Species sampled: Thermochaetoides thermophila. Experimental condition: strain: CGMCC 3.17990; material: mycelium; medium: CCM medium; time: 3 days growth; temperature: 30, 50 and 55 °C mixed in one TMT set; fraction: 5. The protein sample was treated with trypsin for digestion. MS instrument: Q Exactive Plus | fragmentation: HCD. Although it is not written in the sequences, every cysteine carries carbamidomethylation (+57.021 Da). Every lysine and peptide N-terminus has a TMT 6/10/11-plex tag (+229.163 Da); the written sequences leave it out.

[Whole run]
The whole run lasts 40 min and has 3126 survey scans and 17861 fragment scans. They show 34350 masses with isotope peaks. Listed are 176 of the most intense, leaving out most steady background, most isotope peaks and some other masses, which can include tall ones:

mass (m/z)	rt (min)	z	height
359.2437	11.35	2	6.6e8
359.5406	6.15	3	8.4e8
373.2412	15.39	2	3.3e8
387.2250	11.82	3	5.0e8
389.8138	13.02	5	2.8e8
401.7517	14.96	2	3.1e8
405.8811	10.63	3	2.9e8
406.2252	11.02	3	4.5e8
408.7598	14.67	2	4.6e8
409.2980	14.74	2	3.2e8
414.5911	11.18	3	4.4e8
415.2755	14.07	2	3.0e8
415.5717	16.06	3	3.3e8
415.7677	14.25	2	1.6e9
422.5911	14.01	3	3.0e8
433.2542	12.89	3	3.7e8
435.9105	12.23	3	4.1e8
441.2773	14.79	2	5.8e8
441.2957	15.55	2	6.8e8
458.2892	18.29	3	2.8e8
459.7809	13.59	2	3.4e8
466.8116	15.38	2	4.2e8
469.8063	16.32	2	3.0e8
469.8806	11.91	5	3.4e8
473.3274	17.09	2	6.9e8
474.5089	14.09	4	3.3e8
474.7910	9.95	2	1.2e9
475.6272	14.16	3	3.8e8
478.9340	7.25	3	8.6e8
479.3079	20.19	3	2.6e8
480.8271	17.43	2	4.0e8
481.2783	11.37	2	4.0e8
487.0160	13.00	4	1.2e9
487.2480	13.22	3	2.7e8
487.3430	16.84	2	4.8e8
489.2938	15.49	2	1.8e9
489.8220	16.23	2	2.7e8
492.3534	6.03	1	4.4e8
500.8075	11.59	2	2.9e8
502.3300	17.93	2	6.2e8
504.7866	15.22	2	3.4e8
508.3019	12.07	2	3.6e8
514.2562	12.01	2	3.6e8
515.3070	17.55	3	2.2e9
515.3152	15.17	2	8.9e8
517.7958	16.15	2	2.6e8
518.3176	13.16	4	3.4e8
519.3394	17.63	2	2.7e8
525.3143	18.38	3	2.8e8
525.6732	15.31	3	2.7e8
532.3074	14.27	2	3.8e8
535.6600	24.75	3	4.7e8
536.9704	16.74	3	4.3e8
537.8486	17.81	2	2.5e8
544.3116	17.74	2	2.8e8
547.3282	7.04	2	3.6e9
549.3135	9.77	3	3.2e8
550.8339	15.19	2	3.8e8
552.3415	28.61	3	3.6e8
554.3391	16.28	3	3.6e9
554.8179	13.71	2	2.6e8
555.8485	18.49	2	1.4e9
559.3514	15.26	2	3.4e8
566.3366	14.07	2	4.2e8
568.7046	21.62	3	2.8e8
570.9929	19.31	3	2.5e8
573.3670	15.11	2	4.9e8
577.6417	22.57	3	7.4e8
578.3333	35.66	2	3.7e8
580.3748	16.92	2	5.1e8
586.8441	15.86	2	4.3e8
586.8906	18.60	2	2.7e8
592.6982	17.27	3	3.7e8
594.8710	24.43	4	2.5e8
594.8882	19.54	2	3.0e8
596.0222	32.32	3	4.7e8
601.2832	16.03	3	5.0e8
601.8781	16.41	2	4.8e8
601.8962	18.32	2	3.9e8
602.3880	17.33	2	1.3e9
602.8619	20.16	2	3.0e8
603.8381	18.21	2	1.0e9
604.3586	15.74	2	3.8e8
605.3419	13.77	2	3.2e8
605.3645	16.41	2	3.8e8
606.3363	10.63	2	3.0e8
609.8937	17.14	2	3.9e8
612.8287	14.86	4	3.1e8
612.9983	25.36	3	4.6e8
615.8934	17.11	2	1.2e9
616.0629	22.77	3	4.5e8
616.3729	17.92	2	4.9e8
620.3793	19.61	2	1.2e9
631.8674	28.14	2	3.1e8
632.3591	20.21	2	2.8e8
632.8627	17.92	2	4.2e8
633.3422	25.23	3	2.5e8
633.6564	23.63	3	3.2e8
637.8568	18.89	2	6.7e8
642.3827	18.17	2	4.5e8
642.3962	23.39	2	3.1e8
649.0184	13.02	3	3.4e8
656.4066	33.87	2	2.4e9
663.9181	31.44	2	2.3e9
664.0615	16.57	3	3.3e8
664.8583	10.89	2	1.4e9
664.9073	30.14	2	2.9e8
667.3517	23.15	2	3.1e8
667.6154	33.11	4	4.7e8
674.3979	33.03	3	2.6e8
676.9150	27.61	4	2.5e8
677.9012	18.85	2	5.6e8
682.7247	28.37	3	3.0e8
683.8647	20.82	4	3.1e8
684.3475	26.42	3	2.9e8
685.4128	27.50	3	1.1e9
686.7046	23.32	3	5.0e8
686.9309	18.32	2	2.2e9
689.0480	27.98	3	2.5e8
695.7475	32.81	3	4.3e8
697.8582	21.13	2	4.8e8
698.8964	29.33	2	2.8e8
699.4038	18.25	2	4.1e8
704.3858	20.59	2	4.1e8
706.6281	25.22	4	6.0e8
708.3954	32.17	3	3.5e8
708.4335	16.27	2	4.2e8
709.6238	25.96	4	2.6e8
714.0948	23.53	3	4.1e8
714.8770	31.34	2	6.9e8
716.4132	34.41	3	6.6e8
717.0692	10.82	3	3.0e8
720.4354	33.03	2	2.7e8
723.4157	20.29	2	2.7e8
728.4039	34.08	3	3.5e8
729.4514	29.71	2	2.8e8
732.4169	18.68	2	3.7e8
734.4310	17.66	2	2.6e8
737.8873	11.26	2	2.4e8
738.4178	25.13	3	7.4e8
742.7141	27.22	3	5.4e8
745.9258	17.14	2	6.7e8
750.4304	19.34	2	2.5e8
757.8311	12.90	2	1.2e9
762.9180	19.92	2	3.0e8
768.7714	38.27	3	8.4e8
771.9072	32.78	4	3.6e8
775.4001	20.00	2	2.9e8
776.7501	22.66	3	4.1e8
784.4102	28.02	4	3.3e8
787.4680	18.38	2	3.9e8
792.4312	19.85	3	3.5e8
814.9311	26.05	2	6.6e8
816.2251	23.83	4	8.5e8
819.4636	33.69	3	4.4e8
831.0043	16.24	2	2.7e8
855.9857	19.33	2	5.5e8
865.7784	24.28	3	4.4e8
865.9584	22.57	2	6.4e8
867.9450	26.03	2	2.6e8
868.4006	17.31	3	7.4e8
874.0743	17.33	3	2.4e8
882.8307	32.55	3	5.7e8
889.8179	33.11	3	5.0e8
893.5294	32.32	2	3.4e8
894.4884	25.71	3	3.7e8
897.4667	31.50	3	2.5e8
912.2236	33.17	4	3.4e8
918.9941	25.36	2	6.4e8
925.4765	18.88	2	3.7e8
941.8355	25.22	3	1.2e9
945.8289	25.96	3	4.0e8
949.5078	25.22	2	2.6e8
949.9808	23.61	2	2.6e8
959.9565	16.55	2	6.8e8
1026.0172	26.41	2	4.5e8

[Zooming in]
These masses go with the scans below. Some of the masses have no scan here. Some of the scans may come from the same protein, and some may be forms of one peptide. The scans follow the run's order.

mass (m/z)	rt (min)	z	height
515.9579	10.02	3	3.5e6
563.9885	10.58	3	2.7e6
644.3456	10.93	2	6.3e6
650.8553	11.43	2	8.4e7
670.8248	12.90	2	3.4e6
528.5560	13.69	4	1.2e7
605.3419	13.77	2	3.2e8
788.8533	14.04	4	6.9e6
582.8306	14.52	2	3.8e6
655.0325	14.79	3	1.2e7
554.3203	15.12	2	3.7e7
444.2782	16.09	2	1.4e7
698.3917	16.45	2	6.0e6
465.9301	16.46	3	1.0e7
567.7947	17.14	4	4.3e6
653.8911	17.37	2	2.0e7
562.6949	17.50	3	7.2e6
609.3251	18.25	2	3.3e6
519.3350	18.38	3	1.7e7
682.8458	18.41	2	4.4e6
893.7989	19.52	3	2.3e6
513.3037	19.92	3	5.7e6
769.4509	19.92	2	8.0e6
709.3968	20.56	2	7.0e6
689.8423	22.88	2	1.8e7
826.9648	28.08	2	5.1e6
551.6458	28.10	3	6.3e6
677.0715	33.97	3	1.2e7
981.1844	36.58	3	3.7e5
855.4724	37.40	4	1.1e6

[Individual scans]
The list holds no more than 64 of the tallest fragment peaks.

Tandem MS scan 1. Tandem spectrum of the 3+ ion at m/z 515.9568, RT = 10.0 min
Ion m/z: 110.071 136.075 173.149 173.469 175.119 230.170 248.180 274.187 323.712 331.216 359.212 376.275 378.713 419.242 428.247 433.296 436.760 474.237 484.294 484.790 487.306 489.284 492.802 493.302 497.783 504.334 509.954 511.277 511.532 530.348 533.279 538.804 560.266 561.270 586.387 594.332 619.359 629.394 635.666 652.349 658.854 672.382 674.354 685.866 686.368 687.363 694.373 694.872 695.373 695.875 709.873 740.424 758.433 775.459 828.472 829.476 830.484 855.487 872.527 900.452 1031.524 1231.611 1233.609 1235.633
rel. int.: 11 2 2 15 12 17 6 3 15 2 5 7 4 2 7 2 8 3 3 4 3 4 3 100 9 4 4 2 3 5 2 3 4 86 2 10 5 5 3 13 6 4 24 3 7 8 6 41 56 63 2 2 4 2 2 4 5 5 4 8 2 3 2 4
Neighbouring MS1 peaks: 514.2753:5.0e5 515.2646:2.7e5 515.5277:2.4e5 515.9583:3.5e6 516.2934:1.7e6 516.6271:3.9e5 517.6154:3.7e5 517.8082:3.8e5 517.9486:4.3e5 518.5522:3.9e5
Leading candidate: ESDLPENKR (very strong)
Fragment matches: 175.119 (y1), 230.170 (intact tag), 323.712 (y3++), 331.216 (a1), 359.212 (b1), 428.247 (y5-NH3++), 436.760 (y5++), 484.294 (y6-H2O++), 484.790 (y6-NH3++), 493.302 (y6++), 509.954 (parent-H2O+++), 533.279 (a3), 561.270 (b3), 594.332 (y8++), 629.394 (y3-NH3), 674.354 (b4), 758.433 (y4-NH3), 775.459 (y4), 855.487 (y5-NH3), 900.452 (b6)

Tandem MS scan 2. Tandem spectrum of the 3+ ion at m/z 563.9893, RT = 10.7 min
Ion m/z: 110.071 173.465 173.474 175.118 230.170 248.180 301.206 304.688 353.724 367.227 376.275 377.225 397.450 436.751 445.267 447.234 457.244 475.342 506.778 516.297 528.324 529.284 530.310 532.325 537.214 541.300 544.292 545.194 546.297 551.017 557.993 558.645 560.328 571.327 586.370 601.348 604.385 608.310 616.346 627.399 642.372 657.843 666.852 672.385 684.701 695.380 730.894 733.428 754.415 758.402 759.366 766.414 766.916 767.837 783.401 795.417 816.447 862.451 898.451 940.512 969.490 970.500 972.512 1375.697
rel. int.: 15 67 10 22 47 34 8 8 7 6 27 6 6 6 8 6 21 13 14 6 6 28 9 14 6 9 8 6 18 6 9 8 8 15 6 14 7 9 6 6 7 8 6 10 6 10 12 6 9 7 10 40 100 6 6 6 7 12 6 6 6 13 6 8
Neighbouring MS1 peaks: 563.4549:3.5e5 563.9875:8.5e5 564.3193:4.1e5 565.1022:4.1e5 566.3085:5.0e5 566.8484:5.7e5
Leading candidate: ASAAAAEREEVK (very strong)
Fragment matches: 230.170 (intact tag), 301.206 (b1), 376.275 (y1), 436.751 (y5-NH3++), 445.267 (y5++), 475.342 (y2), 530.310 (b4), 586.370 (y3-H2O), 601.348 (b5), 604.385 (y3), 608.310 (b10++), 616.346 (y9++), 657.843 (b11++), 672.385 (b6), 695.380 (y11++), 733.428 (y4)

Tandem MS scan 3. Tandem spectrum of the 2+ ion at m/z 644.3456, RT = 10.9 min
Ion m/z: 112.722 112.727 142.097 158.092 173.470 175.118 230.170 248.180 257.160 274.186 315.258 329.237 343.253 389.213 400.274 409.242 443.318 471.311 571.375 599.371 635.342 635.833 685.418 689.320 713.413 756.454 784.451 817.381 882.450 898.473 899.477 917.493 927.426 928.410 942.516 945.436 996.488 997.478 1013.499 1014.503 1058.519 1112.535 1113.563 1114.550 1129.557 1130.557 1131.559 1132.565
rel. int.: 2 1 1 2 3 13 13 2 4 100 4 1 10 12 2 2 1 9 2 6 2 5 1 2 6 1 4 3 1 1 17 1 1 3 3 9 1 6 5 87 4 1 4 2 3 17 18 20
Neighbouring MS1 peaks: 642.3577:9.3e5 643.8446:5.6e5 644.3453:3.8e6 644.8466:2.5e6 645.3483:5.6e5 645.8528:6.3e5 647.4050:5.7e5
Leading candidate: LQQNADDVR (very strong)
Fragment matches: 158.092 (y1-NH3), 175.118 (y1), 230.170 (intact tag), 257.160 (y2-NH3), 274.186 (y2), 315.258 (a1), 343.253 (b1), 389.213 (y3), 443.318 (a2), 471.311 (b2), 571.375 (a3), 599.371 (b3), 635.342 (parent-H2O++), 635.833 (parent-NH3++), 685.418 (a4), 689.320 (y6), 713.413 (b4), 756.454 (a5), 784.451 (b5), 817.381 (y7), 882.450 (b6-NH3), 899.477 (b6), 927.426 (y8-H2O), 928.410 (y8-NH3), 945.436 (y8), 996.488 (b7-H2O), 997.478 (b7-NH3), 1014.503 (b7), 1113.563 (b8)

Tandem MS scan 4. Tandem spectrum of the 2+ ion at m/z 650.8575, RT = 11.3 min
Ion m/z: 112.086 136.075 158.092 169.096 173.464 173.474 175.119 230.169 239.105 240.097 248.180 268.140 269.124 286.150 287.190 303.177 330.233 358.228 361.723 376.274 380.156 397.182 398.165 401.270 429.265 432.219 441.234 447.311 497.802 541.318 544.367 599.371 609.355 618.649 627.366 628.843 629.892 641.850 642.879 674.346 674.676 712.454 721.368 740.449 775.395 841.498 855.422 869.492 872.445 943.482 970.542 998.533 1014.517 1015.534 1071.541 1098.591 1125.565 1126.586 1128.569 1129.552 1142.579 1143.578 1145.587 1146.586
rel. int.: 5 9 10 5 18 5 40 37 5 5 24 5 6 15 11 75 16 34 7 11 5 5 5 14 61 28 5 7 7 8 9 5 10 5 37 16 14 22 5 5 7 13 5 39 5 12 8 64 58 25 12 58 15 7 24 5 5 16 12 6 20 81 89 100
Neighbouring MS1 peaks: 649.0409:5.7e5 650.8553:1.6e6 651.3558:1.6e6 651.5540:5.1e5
Leading candidate: GAAPTLEEQR (very strong)
Fragment matches: 112.086 (immonium R-NH3), 158.092 (y1-NH3), 169.096 (int AP), 175.119 (y1), 230.169 (intact tag), 286.150 (y2-NH3), 287.190 (b1), 303.177 (y2), 330.233 (a2), 358.228 (b2), 401.270 (a3), 429.265 (b3), 432.219 (y3), 441.234 (int PTLE), 599.371 (a5), 609.355 (b5-H2O), 627.366 (b5), 641.850 (parent-H2O++), 674.346 (y5), 712.454 (a6), 740.449 (b6), 775.395 (y6), 841.498 (a7), 855.422 (y7-NH3), 869.492 (b7), 872.445 (y7), 943.482 (y8), 970.542 (a8), 998.533 (b8), 1014.517 (y9), 1098.591 (a9), 1126.586 (b9)

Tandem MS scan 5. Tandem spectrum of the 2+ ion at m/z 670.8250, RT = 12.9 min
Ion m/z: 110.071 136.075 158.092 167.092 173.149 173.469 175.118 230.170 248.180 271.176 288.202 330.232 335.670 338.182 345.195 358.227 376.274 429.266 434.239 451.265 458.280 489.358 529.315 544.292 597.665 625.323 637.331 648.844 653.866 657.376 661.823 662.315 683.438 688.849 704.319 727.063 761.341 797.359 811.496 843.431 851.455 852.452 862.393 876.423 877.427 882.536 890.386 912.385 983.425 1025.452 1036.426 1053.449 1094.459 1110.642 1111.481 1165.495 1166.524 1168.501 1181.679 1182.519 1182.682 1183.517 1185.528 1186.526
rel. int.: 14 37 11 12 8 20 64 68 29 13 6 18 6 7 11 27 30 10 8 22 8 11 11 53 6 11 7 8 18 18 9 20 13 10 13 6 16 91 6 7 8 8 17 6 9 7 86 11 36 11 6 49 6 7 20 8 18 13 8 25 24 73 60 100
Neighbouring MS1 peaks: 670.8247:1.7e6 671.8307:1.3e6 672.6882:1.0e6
Leading candidate: QADCGEYLR (very strong)
Fragment matches: 136.075 (immonium Y), 158.092 (y1-NH3), 175.118 (y1), 230.170 (intact tag), 271.176 (y2-NH3), 288.202 (y2), 330.232 (a1), 358.227 (b1), 429.266 (b2), 434.239 (y3-NH3), 451.265 (y3), 544.292 (b3), 637.331 (y5), 661.823 (parent-H2O++), 662.315 (parent-NH3++), 704.319 (b4), 761.341 (b5), 797.359 (y6), 862.393 (a6), 890.386 (b6), 912.385 (y7), 983.425 (y8), 1025.452 (a7), 1036.426 (b7-NH3), 1053.449 (b7), 1166.524 (b8)

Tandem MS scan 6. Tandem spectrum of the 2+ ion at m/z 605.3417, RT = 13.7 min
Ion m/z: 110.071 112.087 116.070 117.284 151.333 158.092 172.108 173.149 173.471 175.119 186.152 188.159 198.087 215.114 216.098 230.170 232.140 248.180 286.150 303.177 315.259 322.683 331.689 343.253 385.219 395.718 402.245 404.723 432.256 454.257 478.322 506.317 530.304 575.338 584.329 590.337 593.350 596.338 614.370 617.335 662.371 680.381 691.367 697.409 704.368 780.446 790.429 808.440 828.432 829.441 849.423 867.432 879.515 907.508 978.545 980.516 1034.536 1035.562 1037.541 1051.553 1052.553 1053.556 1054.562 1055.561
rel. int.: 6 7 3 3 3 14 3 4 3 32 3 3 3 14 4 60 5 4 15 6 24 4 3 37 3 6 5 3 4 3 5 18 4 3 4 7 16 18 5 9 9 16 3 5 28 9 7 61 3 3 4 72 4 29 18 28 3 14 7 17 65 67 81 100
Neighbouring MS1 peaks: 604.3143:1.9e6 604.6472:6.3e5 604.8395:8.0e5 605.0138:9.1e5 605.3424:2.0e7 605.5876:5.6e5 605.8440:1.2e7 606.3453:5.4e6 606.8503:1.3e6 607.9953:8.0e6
Leading candidate: LYSSQVAGR (very strong)
Fragment matches: 112.087 (immonium R-NH3), 158.092 (y1-NH3), 175.119 (y1), 198.087 (int SQ-H2O), 215.114 (y2-NH3), 216.098 (int SQ), 230.170 (intact tag), 232.140 (y2), 286.150 (y3-NH3), 303.177 (y3), 315.259 (a1), 343.253 (b1), 385.219 (y4-NH3), 402.245 (y4), 478.322 (a2), 506.317 (b2), 530.304 (y5), 575.338 (b3-H2O), 593.350 (b3), 596.338 (parent-H2O++), 617.335 (y6), 662.371 (b4-H2O), 680.381 (b4), 704.368 (y7), 780.446 (a5), 790.429 (b5-H2O), 808.440 (b5), 849.423 (y8-H2O), 867.432 (y8), 879.515 (a6), 907.508 (b6), 978.545 (b7), 1035.562 (b8)

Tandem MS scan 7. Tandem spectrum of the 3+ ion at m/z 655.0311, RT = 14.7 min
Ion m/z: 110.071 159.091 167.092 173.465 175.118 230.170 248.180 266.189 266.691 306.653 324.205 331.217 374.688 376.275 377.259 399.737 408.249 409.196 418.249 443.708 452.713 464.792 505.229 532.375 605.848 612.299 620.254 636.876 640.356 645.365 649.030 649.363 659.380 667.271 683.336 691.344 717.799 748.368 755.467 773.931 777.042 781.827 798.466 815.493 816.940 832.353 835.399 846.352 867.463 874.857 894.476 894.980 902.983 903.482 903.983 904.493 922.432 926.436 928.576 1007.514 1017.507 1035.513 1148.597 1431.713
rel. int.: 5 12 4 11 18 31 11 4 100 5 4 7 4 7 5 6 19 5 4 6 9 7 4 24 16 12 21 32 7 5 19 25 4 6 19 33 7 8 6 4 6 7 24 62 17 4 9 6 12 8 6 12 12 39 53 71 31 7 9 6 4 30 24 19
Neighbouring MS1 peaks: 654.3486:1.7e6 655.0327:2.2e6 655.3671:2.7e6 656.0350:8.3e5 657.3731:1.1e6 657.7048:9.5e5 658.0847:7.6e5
Leading candidate: TSGTDGSSLLPADKR (very strong)
Fragment matches: 175.118 (y1), 230.170 (intact tag), 266.691 (y2++), 324.205 (y3++), 331.217 (b1), 399.737 (y5-NH3++), 408.249 (y5++), 418.249 (b2), 464.792 (y6++), 532.375 (y2), 636.876 (y10++), 649.030 (parent-H2O+++), 649.363 (parent-NH3+++), 691.344 (b5), 748.368 (b6), 798.466 (y5-NH3), 815.493 (y5), 816.940 (y14++), 835.399 (b7), 922.432 (b8), 928.576 (y6), 1007.514 (a9), 1017.507 (b9-H2O), 1035.513 (b9), 1148.597 (b10), 1431.713 (b13)

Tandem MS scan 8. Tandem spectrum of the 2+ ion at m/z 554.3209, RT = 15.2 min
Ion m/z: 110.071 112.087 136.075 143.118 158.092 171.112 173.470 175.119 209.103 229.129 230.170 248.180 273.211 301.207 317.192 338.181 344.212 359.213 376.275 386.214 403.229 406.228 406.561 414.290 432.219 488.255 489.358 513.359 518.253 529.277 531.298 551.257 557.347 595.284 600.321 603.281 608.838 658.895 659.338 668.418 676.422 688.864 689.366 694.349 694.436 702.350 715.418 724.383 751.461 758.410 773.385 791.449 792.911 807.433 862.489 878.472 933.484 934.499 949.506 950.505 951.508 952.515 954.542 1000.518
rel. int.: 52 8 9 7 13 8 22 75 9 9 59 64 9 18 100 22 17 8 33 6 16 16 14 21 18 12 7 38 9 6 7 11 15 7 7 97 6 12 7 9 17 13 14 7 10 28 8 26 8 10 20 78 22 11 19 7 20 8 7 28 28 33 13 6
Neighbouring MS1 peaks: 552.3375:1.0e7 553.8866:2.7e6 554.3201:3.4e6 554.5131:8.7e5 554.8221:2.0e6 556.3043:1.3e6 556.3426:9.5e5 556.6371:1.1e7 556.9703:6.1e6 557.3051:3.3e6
Leading candidate: ALVYN[Deamidated]AAR (very strong)
Fragment matches: 112.087 (immonium R-NH3), 136.075 (immonium Y), 158.092 (y1-NH3), 175.119 (y1), 229.129 (y2-NH3), 230.170 (intact tag), 273.211 (a1), 301.207 (b1), 317.192 (y3), 414.290 (b2), 432.219 (y4), 513.359 (b3), 595.284 (y5), 676.422 (b4), 694.349 (y6), 791.449 (b5), 807.433 (y7), 862.489 (b6)

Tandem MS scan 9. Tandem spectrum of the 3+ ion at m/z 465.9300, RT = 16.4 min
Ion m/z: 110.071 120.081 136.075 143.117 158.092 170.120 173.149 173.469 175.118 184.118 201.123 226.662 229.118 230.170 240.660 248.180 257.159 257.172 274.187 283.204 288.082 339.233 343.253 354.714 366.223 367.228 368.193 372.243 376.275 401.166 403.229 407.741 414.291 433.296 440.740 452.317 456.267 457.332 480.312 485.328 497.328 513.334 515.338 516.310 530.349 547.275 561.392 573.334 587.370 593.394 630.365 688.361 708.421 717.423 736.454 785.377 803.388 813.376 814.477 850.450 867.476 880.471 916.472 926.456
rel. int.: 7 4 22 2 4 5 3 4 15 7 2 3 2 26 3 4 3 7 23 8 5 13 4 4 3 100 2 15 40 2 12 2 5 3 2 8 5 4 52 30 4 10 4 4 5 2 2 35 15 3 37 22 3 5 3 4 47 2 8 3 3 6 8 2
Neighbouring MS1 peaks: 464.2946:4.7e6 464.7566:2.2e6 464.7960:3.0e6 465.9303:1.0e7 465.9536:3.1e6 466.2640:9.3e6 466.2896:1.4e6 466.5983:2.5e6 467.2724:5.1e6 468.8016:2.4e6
Leading candidate: HIIDDGLEVR (very strong)
Fragment matches: 110.071 (immonium H), 158.092 (y1-NH3), 175.118 (y1), 184.118 (b1++), 201.123 (int ID-CO), 229.118 (int ID), 230.170 (intact tag), 240.660 (b2++), 257.159 (y2-NH3), 274.187 (y2), 288.082 (int DDG), 339.233 (a1), 354.714 (b4++), 367.228 (b1), 401.166 (int IDDG), 403.229 (y3), 440.740 (b6++), 452.317 (a2), 480.312 (b2), 516.310 (y4), 573.334 (y5), 593.394 (b3), 688.361 (y6), 708.421 (b4), 785.377 (y7-H2O), 803.388 (y7), 880.471 (b6), 916.472 (y8)
Further peaks fit a co-eluting peptide: AAIPPGFHK/3 at m/z 465.95, with 372.243 (b2), 376.275 (y1), 485.328 (b3), 513.334 (y2), 717.423 (y4), 736.454 (b6), 814.477 (y5)

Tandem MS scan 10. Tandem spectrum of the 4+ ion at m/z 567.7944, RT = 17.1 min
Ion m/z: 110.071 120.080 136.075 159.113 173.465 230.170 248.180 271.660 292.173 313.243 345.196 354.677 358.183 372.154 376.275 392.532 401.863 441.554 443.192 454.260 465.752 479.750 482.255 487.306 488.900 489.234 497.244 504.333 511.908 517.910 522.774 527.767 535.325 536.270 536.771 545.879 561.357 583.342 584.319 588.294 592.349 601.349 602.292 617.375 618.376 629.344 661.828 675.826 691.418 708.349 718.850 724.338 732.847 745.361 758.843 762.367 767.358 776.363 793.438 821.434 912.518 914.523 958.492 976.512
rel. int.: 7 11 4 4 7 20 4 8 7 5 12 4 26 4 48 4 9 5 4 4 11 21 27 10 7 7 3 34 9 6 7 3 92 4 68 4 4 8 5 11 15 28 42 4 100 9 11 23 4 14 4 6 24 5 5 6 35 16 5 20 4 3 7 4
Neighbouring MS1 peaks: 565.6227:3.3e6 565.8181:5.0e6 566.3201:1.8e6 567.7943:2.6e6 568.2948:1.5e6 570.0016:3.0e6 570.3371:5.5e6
Leading candidate: DHPELHNMFNSVNQK (very strong)
Fragment matches: 110.071 (immonium H), 120.080 (immonium F), 230.170 (intact tag), 345.196 (b1), 354.677 (b4++), 358.183 (b7+++), 376.275 (y1), 401.863 (b8+++), 454.260 (a2), 479.750 (b6++), 482.255 (b2), 487.306 (y2-NH3), 488.900 (b10+++), 489.234 (b10+++ isotope), 504.333 (y2), 517.910 (b11+++), 527.767 (b7-H2O++), 536.771 (b7++), 601.349 (y3-NH3), 602.292 (b8++), 618.376 (y3), 675.826 (b9++), 708.349 (b4), 724.338 (b10-NH3++), 732.847 (b10++), 767.358 (b11-H2O++), 776.363 (b11++), 793.438 (a5), 821.434 (b5), 958.492 (b6)

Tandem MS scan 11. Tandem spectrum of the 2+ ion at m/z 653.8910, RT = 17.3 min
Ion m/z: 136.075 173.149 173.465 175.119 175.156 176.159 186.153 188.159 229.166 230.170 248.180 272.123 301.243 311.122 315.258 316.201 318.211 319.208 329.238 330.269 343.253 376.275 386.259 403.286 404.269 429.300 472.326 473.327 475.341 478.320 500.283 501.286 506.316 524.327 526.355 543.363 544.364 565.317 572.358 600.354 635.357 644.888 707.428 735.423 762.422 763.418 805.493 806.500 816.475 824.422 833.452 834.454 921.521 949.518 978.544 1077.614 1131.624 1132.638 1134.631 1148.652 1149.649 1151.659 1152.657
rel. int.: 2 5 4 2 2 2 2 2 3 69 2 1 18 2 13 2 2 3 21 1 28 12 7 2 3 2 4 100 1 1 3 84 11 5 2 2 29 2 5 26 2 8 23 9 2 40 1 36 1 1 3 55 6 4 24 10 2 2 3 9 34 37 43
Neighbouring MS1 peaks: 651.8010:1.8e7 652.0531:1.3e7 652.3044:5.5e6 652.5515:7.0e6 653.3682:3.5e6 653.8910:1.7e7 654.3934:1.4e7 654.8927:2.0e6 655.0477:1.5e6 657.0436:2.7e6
Leading candidate: VGDVYAPK (very strong)
Fragment matches: 136.075 (immonium Y), 230.170 (intact tag), 272.123 (int GDV), 301.243 (a1), 329.238 (b1), 376.275 (y1), 386.259 (b2), 473.327 (y2), 501.286 (b3), 526.355 (y3-H2O), 544.364 (y3), 572.358 (a4), 600.354 (b4), 644.888 (parent-H2O++), 707.428 (y4), 735.423 (a5), 763.418 (b5), 806.500 (y5), 834.454 (b6), 921.521 (y6), 978.544 (y7)

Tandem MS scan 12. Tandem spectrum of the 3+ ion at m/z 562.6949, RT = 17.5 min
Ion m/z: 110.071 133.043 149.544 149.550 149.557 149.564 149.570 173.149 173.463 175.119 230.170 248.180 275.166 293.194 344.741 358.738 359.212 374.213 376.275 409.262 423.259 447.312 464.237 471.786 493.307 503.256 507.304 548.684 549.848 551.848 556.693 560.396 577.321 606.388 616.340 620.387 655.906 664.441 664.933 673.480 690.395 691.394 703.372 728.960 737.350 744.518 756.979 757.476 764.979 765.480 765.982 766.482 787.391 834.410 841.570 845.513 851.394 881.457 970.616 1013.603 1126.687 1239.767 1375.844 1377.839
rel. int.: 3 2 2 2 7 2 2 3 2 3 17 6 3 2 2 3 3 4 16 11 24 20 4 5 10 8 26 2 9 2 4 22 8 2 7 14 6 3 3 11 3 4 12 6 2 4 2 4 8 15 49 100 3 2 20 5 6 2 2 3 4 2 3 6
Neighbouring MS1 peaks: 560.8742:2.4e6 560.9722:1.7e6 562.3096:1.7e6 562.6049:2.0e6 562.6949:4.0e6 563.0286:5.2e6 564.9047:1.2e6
Leading candidate: EKEPALLAK (very strong)
Fragment matches: 230.170 (intact tag), 358.738 (b2++), 359.212 (b1), 376.275 (y1), 423.259 (b3++), 447.312 (y2), 471.786 (b4++), 507.304 (b5++), 556.693 (parent-H2O+++), 560.396 (y3), 620.387 (b7++), 655.906 (b8++), 664.441 (y8++), 673.480 (y4), 744.518 (y5), 841.570 (y6), 845.513 (b3), 970.616 (y7), 1013.603 (b5), 1126.687 (b6), 1239.767 (b7)

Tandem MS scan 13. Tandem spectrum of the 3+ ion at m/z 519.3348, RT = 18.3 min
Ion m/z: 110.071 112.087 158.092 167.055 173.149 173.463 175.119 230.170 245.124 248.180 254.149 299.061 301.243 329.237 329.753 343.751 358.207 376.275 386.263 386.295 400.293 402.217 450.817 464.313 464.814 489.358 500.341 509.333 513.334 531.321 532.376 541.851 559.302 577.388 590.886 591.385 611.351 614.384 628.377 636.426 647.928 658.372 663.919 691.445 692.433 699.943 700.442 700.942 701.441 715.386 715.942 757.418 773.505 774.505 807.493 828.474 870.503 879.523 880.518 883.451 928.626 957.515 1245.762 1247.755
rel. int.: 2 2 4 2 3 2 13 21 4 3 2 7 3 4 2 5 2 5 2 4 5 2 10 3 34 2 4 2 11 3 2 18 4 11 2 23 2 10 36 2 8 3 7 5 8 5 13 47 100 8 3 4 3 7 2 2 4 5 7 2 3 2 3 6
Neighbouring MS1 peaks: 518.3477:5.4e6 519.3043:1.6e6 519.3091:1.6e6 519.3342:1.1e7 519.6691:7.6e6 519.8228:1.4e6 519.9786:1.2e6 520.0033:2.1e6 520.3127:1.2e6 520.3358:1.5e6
Leading candidate: VKLEPGVLSR (very strong)
Fragment matches: 112.087 (immonium R-NH3), 158.092 (y1-NH3), 175.119 (y1), 230.170 (intact tag), 245.124 (y2-NH3), 254.149 (int PGV), 301.243 (a1), 329.237 (b1), 343.751 (b2++), 358.207 (y3-NH3), 400.293 (b3++), 464.814 (b4++), 531.321 (y5), 541.851 (b6++), 591.385 (b7++), 611.351 (y6-NH3), 614.384 (y9++), 628.377 (y6), 647.928 (b8++), 691.445 (b9++), 757.418 (y7), 870.503 (y8), 928.626 (b4)

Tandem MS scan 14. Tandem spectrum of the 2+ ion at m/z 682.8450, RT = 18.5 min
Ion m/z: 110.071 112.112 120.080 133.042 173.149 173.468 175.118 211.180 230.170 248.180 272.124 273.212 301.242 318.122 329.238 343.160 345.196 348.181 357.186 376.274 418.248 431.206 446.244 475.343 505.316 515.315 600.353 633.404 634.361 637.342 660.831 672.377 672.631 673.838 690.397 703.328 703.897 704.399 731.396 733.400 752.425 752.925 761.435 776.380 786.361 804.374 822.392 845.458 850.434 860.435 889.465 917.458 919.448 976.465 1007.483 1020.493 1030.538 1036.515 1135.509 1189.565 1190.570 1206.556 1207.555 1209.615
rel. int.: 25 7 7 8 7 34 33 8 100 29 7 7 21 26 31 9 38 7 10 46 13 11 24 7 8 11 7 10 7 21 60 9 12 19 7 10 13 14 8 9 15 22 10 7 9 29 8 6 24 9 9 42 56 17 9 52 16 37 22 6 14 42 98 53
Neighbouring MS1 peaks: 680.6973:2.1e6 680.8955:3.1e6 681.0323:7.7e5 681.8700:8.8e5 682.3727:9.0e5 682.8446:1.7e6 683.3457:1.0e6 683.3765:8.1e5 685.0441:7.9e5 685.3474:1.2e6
Leading candidate: DTPCTLLCR (very strong)
Fragment matches: 133.042 (immonium C(cam)), 175.118 (y1), 230.170 (intact tag), 318.122 (y2-NH3), 345.196 (b1), 418.248 (a2), 431.206 (y3-NH3), 446.244 (b2), 673.838 (parent-H2O++), 703.328 (b4), 776.380 (a5), 786.361 (b5-H2O), 804.374 (b5), 822.392 (y6), 889.465 (a6), 917.458 (b6), 919.448 (y7), 1020.493 (y8), 1030.538 (b7), 1190.570 (b8)

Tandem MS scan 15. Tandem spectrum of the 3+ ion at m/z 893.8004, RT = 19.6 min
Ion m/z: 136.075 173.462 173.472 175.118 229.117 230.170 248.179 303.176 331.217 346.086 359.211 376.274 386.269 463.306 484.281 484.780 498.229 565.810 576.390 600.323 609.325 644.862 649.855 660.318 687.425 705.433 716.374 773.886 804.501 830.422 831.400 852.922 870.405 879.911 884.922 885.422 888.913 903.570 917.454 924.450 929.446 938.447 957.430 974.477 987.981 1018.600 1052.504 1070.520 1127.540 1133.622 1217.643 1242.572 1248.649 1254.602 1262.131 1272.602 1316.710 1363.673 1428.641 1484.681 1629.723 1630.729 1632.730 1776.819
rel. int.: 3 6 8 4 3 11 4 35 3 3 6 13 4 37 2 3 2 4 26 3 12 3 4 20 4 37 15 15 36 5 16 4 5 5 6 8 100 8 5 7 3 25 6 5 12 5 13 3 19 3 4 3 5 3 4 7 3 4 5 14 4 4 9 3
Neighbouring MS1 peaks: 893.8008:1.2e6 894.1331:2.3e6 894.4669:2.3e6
Leading candidate: RPQPTASYSVDDDDVVEISK (very strong)
Fragment matches: 136.075 (immonium Y), 229.117 (int VE), 230.170 (intact tag), 346.086 (int DDD), 376.274 (y1), 386.269 (b1), 463.306 (y2), 484.281 (b7++), 484.780 (b7++ isotope), 565.810 (b8++), 576.390 (y3), 600.323 (b9-H2O++), 609.325 (b9++), 649.855 (b10-H2O++), 687.425 (y4-H2O), 705.433 (y4), 716.374 (b11++), 773.886 (b12++), 804.501 (y5), 831.400 (b13++), 879.911 (b14-H2O++), 888.913 (b14++), 903.570 (y6), 929.446 (b15-H2O++), 938.447 (b15++), 987.981 (b16++), 1018.600 (y7), 1052.504 (b17++), 1133.622 (y8), 1217.643 (b9), 1248.649 (y9), 1316.710 (b10), 1363.673 (y10), 1776.819 (b14)

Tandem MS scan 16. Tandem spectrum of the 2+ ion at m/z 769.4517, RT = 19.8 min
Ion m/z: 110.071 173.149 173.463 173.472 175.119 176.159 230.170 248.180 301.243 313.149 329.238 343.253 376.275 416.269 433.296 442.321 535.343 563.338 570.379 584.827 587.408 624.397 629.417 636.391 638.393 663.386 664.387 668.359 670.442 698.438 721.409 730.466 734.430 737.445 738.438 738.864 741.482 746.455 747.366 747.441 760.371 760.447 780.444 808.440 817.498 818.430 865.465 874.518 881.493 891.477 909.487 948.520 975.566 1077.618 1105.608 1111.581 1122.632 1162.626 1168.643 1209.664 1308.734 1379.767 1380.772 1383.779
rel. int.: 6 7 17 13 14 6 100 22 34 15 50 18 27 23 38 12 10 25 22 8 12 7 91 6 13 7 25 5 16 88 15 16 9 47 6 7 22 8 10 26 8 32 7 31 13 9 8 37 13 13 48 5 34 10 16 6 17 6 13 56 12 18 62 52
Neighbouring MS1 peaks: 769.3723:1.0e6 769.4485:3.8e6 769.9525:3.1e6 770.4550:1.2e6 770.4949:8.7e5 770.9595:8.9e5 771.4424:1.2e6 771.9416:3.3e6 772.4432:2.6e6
Leading candidate: VSFTGSTPVGK (very strong)
Fragment matches: 230.170 (intact tag), 301.243 (a1), 329.238 (b1), 376.275 (y1), 416.269 (b2), 433.296 (y2), 535.343 (a3), 563.338 (b3), 629.417 (y4), 636.391 (a4), 664.387 (b4), 721.409 (b5), 730.466 (y5), 760.447 (parent-H2O++), 780.444 (a6), 808.440 (b6), 817.498 (y6), 874.518 (y7), 881.493 (a7), 891.477 (b7-H2O), 909.487 (b7), 975.566 (y8), 1077.618 (a9), 1105.608 (b9), 1122.632 (y9), 1162.626 (b10), 1209.664 (y10)

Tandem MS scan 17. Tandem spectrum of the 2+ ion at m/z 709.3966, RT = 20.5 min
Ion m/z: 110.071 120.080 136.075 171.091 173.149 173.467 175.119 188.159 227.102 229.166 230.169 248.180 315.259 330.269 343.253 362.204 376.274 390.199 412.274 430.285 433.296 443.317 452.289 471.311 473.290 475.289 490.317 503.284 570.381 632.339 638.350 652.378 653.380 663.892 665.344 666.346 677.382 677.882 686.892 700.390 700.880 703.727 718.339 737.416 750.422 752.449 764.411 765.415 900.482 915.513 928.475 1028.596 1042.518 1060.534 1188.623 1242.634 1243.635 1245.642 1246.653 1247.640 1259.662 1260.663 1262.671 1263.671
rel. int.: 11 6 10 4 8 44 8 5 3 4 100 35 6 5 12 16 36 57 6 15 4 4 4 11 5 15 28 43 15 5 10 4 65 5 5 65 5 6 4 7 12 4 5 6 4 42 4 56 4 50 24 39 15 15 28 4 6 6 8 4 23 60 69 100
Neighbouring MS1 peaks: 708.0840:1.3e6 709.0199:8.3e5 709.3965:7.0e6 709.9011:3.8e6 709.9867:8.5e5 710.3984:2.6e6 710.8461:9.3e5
Leading candidate: CLYVYNK (very strong)
Fragment matches: 136.075 (immonium Y), 230.169 (intact tag), 362.204 (a1), 376.274 (y1), 390.199 (b1), 473.290 (y2-NH3), 475.289 (a2), 490.317 (y2), 503.284 (b2), 638.350 (a3), 653.380 (y3), 666.346 (b3), 700.390 (parent-H2O++), 700.880 (parent-NH3++), 737.416 (a4), 752.449 (y4), 765.415 (b4), 900.482 (a5), 915.513 (y5), 928.475 (b5), 1028.596 (y6), 1042.518 (b6)

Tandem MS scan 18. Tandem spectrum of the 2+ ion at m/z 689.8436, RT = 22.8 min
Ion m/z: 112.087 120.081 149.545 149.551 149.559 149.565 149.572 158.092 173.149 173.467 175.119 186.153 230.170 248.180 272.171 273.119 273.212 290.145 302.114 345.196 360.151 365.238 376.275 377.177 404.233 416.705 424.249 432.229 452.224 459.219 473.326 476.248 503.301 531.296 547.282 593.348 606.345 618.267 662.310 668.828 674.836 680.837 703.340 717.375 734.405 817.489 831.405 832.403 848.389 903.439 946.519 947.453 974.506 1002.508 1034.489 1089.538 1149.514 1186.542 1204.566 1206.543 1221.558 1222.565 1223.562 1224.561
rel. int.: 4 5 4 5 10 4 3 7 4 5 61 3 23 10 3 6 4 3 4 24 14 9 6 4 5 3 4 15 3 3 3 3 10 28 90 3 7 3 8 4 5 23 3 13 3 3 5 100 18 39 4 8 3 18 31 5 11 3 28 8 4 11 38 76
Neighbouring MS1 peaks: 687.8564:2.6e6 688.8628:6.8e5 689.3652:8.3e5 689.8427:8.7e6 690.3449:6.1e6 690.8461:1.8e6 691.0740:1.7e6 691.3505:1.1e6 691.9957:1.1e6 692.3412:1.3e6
Leading candidate: DSVWDAVSDR (very strong)
Fragment matches: 112.087 (immonium R-NH3), 158.092 (y1-NH3), 175.119 (y1), 230.170 (intact tag), 273.119 (y2-NH3), 290.145 (y2), 302.114 (int WD), 345.196 (b1), 360.151 (y3-NH3), 377.177 (y3), 404.233 (a2), 432.229 (b2), 459.219 (y4-NH3), 476.248 (y4), 503.301 (a3), 531.296 (b3), 547.282 (y5), 662.310 (y6), 680.837 (parent-H2O++), 717.375 (b4), 832.403 (b5), 848.389 (y7), 903.439 (b6), 947.453 (y8), 974.506 (a7), 1002.508 (b7), 1034.489 (y9), 1089.538 (b8), 1204.566 (b9)

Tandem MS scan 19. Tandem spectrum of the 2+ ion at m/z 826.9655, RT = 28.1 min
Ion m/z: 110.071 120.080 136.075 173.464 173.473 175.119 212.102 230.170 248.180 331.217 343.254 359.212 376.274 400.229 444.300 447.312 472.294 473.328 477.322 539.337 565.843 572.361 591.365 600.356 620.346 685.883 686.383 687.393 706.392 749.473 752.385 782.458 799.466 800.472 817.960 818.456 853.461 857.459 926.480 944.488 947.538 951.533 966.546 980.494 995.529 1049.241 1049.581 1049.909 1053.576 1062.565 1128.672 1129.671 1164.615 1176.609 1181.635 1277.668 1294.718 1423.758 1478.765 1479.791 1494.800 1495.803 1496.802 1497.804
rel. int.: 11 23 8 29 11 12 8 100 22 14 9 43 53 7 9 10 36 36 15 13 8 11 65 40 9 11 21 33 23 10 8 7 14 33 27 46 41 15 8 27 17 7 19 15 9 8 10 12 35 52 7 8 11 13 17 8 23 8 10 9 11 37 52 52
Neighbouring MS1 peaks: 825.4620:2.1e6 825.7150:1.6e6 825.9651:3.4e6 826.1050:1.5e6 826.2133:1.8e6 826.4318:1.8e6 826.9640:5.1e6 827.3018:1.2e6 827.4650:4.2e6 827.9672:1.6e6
Leading candidate: ELQSLFDNTK (very strong)
Fragment matches: 120.080 (immonium F), 230.170 (intact tag), 331.217 (a1), 359.212 (b1), 376.274 (y1), 444.300 (a2), 472.294 (b2), 477.322 (y2), 572.361 (a3), 591.365 (y3), 600.356 (b3), 687.393 (b4), 706.392 (y4), 782.458 (b5-H2O), 800.472 (b5), 817.960 (parent-H2O++), 818.456 (parent-NH3++), 853.461 (y5), 947.538 (b6), 966.546 (y6), 1053.576 (y7), 1062.565 (b7), 1164.615 (y8-NH3), 1176.609 (b8), 1181.635 (y8), 1294.718 (y9)

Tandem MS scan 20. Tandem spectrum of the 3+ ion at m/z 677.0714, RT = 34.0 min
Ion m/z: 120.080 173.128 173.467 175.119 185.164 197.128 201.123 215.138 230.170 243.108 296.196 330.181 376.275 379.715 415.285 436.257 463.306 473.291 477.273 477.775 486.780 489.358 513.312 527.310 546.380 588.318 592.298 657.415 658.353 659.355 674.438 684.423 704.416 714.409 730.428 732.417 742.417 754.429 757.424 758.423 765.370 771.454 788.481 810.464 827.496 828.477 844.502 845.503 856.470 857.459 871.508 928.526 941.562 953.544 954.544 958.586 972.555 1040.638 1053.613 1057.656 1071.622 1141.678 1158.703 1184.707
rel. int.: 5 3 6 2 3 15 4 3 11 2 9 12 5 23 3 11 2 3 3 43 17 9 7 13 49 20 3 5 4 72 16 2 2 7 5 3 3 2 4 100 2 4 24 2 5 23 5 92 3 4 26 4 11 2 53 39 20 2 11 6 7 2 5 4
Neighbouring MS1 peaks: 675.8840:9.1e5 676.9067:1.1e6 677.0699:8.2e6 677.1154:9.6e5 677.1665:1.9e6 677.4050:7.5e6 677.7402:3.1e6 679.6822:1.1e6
Leading candidate: SGVDAVLTVLGNQGKL (very strong)
Fragment matches: 173.128 (int TV-CO), 197.128 (int LT-H2O), 201.123 (int TV), 215.138 (int LT), 230.170 (intact tag), 243.108 (int NQ), 415.285 (int GK), 473.291 (b3), 489.358 (y2), 546.380 (y3), 588.318 (b4), 657.415 (y4-NH3), 659.355 (b5), 674.438 (y4), 730.428 (a6), 758.423 (b6), 771.454 (y5-NH3), 788.481 (y5), 828.477 (y6-NH3), 845.503 (y6), 871.508 (b7), 941.562 (y7-NH3), 954.544 (b8-H2O), 958.586 (y7), 972.555 (b8), 1040.638 (y8-NH3), 1053.613 (b9-H2O), 1057.656 (y8), 1071.622 (b9), 1141.678 (y9-NH3), 1158.703 (y9), 1184.707 (b10)

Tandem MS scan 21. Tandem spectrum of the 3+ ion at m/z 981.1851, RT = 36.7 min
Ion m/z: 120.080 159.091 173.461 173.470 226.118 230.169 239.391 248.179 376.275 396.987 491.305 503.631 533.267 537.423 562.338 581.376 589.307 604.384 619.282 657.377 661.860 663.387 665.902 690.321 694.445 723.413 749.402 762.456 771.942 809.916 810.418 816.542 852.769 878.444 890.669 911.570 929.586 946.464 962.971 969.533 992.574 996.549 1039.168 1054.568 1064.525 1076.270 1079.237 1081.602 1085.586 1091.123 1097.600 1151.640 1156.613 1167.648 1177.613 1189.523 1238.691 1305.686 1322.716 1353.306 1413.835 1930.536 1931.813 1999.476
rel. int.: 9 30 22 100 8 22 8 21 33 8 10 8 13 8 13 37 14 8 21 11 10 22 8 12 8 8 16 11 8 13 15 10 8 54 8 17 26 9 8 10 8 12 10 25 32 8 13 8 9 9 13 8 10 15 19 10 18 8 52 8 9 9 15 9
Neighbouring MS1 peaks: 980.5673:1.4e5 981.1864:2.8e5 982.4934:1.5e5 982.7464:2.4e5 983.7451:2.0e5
Leading candidate: EGYAVEWIVDNLPGATSFVTADK selected as M+1 (very strong)
Fragment matches: 120.080 (immonium F), 159.091 (immonium W), 226.118 (int PGA), 230.169 (intact tag), 376.275 (y1), 491.305 (y2), 562.338 (y3), 661.860 (y11++), 663.387 (y4), 749.402 (b5), 762.456 (y5), 878.444 (b6), 996.549 (y7), 1064.525 (b7), 1097.600 (y8), 1177.613 (b8), 1305.686 (y11-NH3), 1322.716 (y11)

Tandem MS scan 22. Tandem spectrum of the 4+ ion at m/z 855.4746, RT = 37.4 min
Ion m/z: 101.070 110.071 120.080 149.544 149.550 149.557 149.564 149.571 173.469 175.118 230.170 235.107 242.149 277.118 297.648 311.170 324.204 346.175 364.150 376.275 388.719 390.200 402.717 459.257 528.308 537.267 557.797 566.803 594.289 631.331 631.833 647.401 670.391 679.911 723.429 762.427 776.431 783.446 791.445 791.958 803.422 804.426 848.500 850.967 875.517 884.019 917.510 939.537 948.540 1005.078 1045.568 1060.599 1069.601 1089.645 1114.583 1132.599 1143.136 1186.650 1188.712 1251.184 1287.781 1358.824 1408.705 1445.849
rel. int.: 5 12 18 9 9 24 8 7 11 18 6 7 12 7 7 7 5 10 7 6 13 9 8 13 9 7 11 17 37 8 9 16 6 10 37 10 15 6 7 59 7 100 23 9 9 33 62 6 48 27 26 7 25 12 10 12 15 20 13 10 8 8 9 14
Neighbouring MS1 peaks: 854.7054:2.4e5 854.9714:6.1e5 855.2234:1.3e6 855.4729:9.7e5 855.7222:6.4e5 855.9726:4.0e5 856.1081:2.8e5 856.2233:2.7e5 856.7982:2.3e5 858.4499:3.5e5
Leading candidate: CFGPILQSFEIEALHSAVVTILDKDR selected as M+2 (very strong)
Fragment matches: 101.070 (immonium Q), 110.071 (immonium H), 120.080 (immonium F), 175.118 (y1), 230.170 (intact tag), 235.107 (int SF), 242.149 (int LQ), 277.118 (int FE), 324.204 (y3++), 364.150 (int SFE), 390.200 (b1), 528.308 (y12+++), 537.267 (b2), 594.289 (b3), 647.401 (y3), 670.391 (y16+++), 679.911 (y10++), 723.429 (y11++), 762.427 (y4), 776.431 (a5), 783.446 (y12-NH3++), 791.958 (y12++), 804.426 (b5), 848.500 (y13++), 875.517 (y5), 884.019 (y14++), 917.510 (b6), 939.537 (y15-H2O++), 948.540 (y15++), 1005.078 (y16++), 1045.568 (b7), 1060.599 (y17-H2O++), 1069.601 (y17++), 1089.645 (y7), 1114.583 (b8-H2O), 1132.599 (b8), 1143.136 (y18++), 1186.650 (y19++), 1188.712 (y8), 1287.781 (y9), 1358.824 (y10), 1408.705 (b10), 1445.849 (y11)

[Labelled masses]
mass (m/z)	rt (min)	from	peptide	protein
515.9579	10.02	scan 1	ESDLPENKR	Ribosome assembly protein 1 (G0S6U8)
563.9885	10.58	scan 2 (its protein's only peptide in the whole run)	ASAAAAEREEVK	DNA polymerase V-like protein (G0SD85) (rests on one peptide)
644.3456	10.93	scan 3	LQQNADDVR	Ribosome assembly protein 1 (G0S6U8)
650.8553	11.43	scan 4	GAAPTLEEQR	Uncharacterized protein (G0SDL5)
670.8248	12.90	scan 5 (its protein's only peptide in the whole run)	QADCGEYLR	60S ribosome subunit biogenesis protein NIP7 (G0S435) (rests on one peptide)
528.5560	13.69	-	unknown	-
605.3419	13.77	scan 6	LYSSQVAGR	Short/branched chain specific acyl-CoA dehydrogenase, mitochondrial (G0S7P9)
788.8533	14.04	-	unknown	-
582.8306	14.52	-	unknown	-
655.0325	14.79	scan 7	TSGTDGSSLLPADKR	Putative TATA binding protein interacting protein (G0S784)
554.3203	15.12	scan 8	ALVYN[Deamidated]AAR	Short/branched chain specific acyl-CoA dehydrogenase, mitochondrial (G0S7P9)
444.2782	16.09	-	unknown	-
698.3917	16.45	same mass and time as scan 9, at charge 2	HIIDDGLEVR	Putative TATA binding protein interacting protein (G0S784)
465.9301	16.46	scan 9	HIIDDGLEVR	Putative TATA binding protein interacting protein (G0S784)
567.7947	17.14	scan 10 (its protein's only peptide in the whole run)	DHPELHNMFNSVNQK	nitric oxide dioxygenase (G0SCY1) (rests on one peptide)
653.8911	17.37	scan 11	VGDVYAPK	Uncharacterized protein (G0SDL5)
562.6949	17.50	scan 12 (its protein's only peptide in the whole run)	EKEPALLAK	NmrA-like domain-containing protein (G0S375) (rests on one peptide)
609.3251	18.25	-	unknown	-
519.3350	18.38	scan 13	VKLEPGVLSR	alpha-glucosidase (G0S4V9)
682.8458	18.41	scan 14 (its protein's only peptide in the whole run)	DTPCTLLCR	Transmembrane 9 superfamily member (G0S3R4) (rests on one peptide)
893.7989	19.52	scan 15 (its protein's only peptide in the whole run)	RPQPTASYSVDDDDVVEISK	Uncharacterized protein (G0SHJ9) (rests on one peptide)
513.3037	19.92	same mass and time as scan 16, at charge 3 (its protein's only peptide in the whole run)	VSFTGSTPVGK	Succinate-semialdehyde dehydrogenase (G0SHV5) (rests on one peptide)
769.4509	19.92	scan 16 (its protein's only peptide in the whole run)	VSFTGSTPVGK	Succinate-semialdehyde dehydrogenase (G0SHV5) (rests on one peptide)
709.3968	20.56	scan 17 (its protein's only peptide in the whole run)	CLYVYNK	Putative GTP-binding protein (G0S7S6) (rests on one peptide)
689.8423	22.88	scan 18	DSVWDAVSDR	alpha-glucosidase (G0S4V9)
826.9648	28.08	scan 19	ELQSLFDNTK	Ribosome assembly protein 1 (G0S6U8)
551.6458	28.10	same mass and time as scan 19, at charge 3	ELQSLFDNTK	Ribosome assembly protein 1 (G0S6U8)
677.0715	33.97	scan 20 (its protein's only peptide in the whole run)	SGVDAVLTVLGNQGKL	AHP1 (rests on one peptide)
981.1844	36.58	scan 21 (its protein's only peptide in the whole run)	EGYAVEWIVDNLPGATSFVTADK selected as M+1	Transmembrane 9 superfamily member (G0S3R4) (rests on one peptide)
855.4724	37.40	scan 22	CFGPILQSFEIEALHSAVVTILDKDR selected as M+2	Putative TATA binding protein interacting protein (G0S784)

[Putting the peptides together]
- Scans 1, 3 and 19: 3 peptides of Ribosome assembly protein 1 (CTHT_0026940, G0S6U8, Chaetomium thermophilum). These scans cover residues 12-20, 442-450 and 801-810 of its 1090 residues.
- Scans 4 and 11: 2 peptides of Uncharacterized protein (CTHT_0052210, G0SDL5, Chaetomium thermophilum). These scans cover residues 78-87 and 121-128 of its 174 residues.
- Scans 6 and 8: 2 peptides of Short/branched chain specific acyl-CoA dehydrogenase, mitochondrial (CTHT_0037110, G0S7P9, Chaetomium thermophilum). These scans cover residues 350-357 and 374-382 of its 436 residues.
- Scans 7, 9 and 22: 3 peptides of Putative TATA binding protein interacting protein (CTHT_0027780, G0S784, Chaetomium thermophilum). These scans cover residues 187-212, 717-731 and 1186-1195 of its 1353 residues.
- Scans 13 and 18: 2 peptides of alpha-glucosidase (CTHT_0031850, G0S4V9, Chaetomium thermophilum). These scans cover residues 129-138 and 755-764 of its 831 residues.
- Scans 14 and 21: 2 peptides of Transmembrane 9 superfamily member (CTHT_0030340, G0S3R4, Chaetomium thermophilum). These scans cover residues 107-115 and 132-154 of its 687 residues.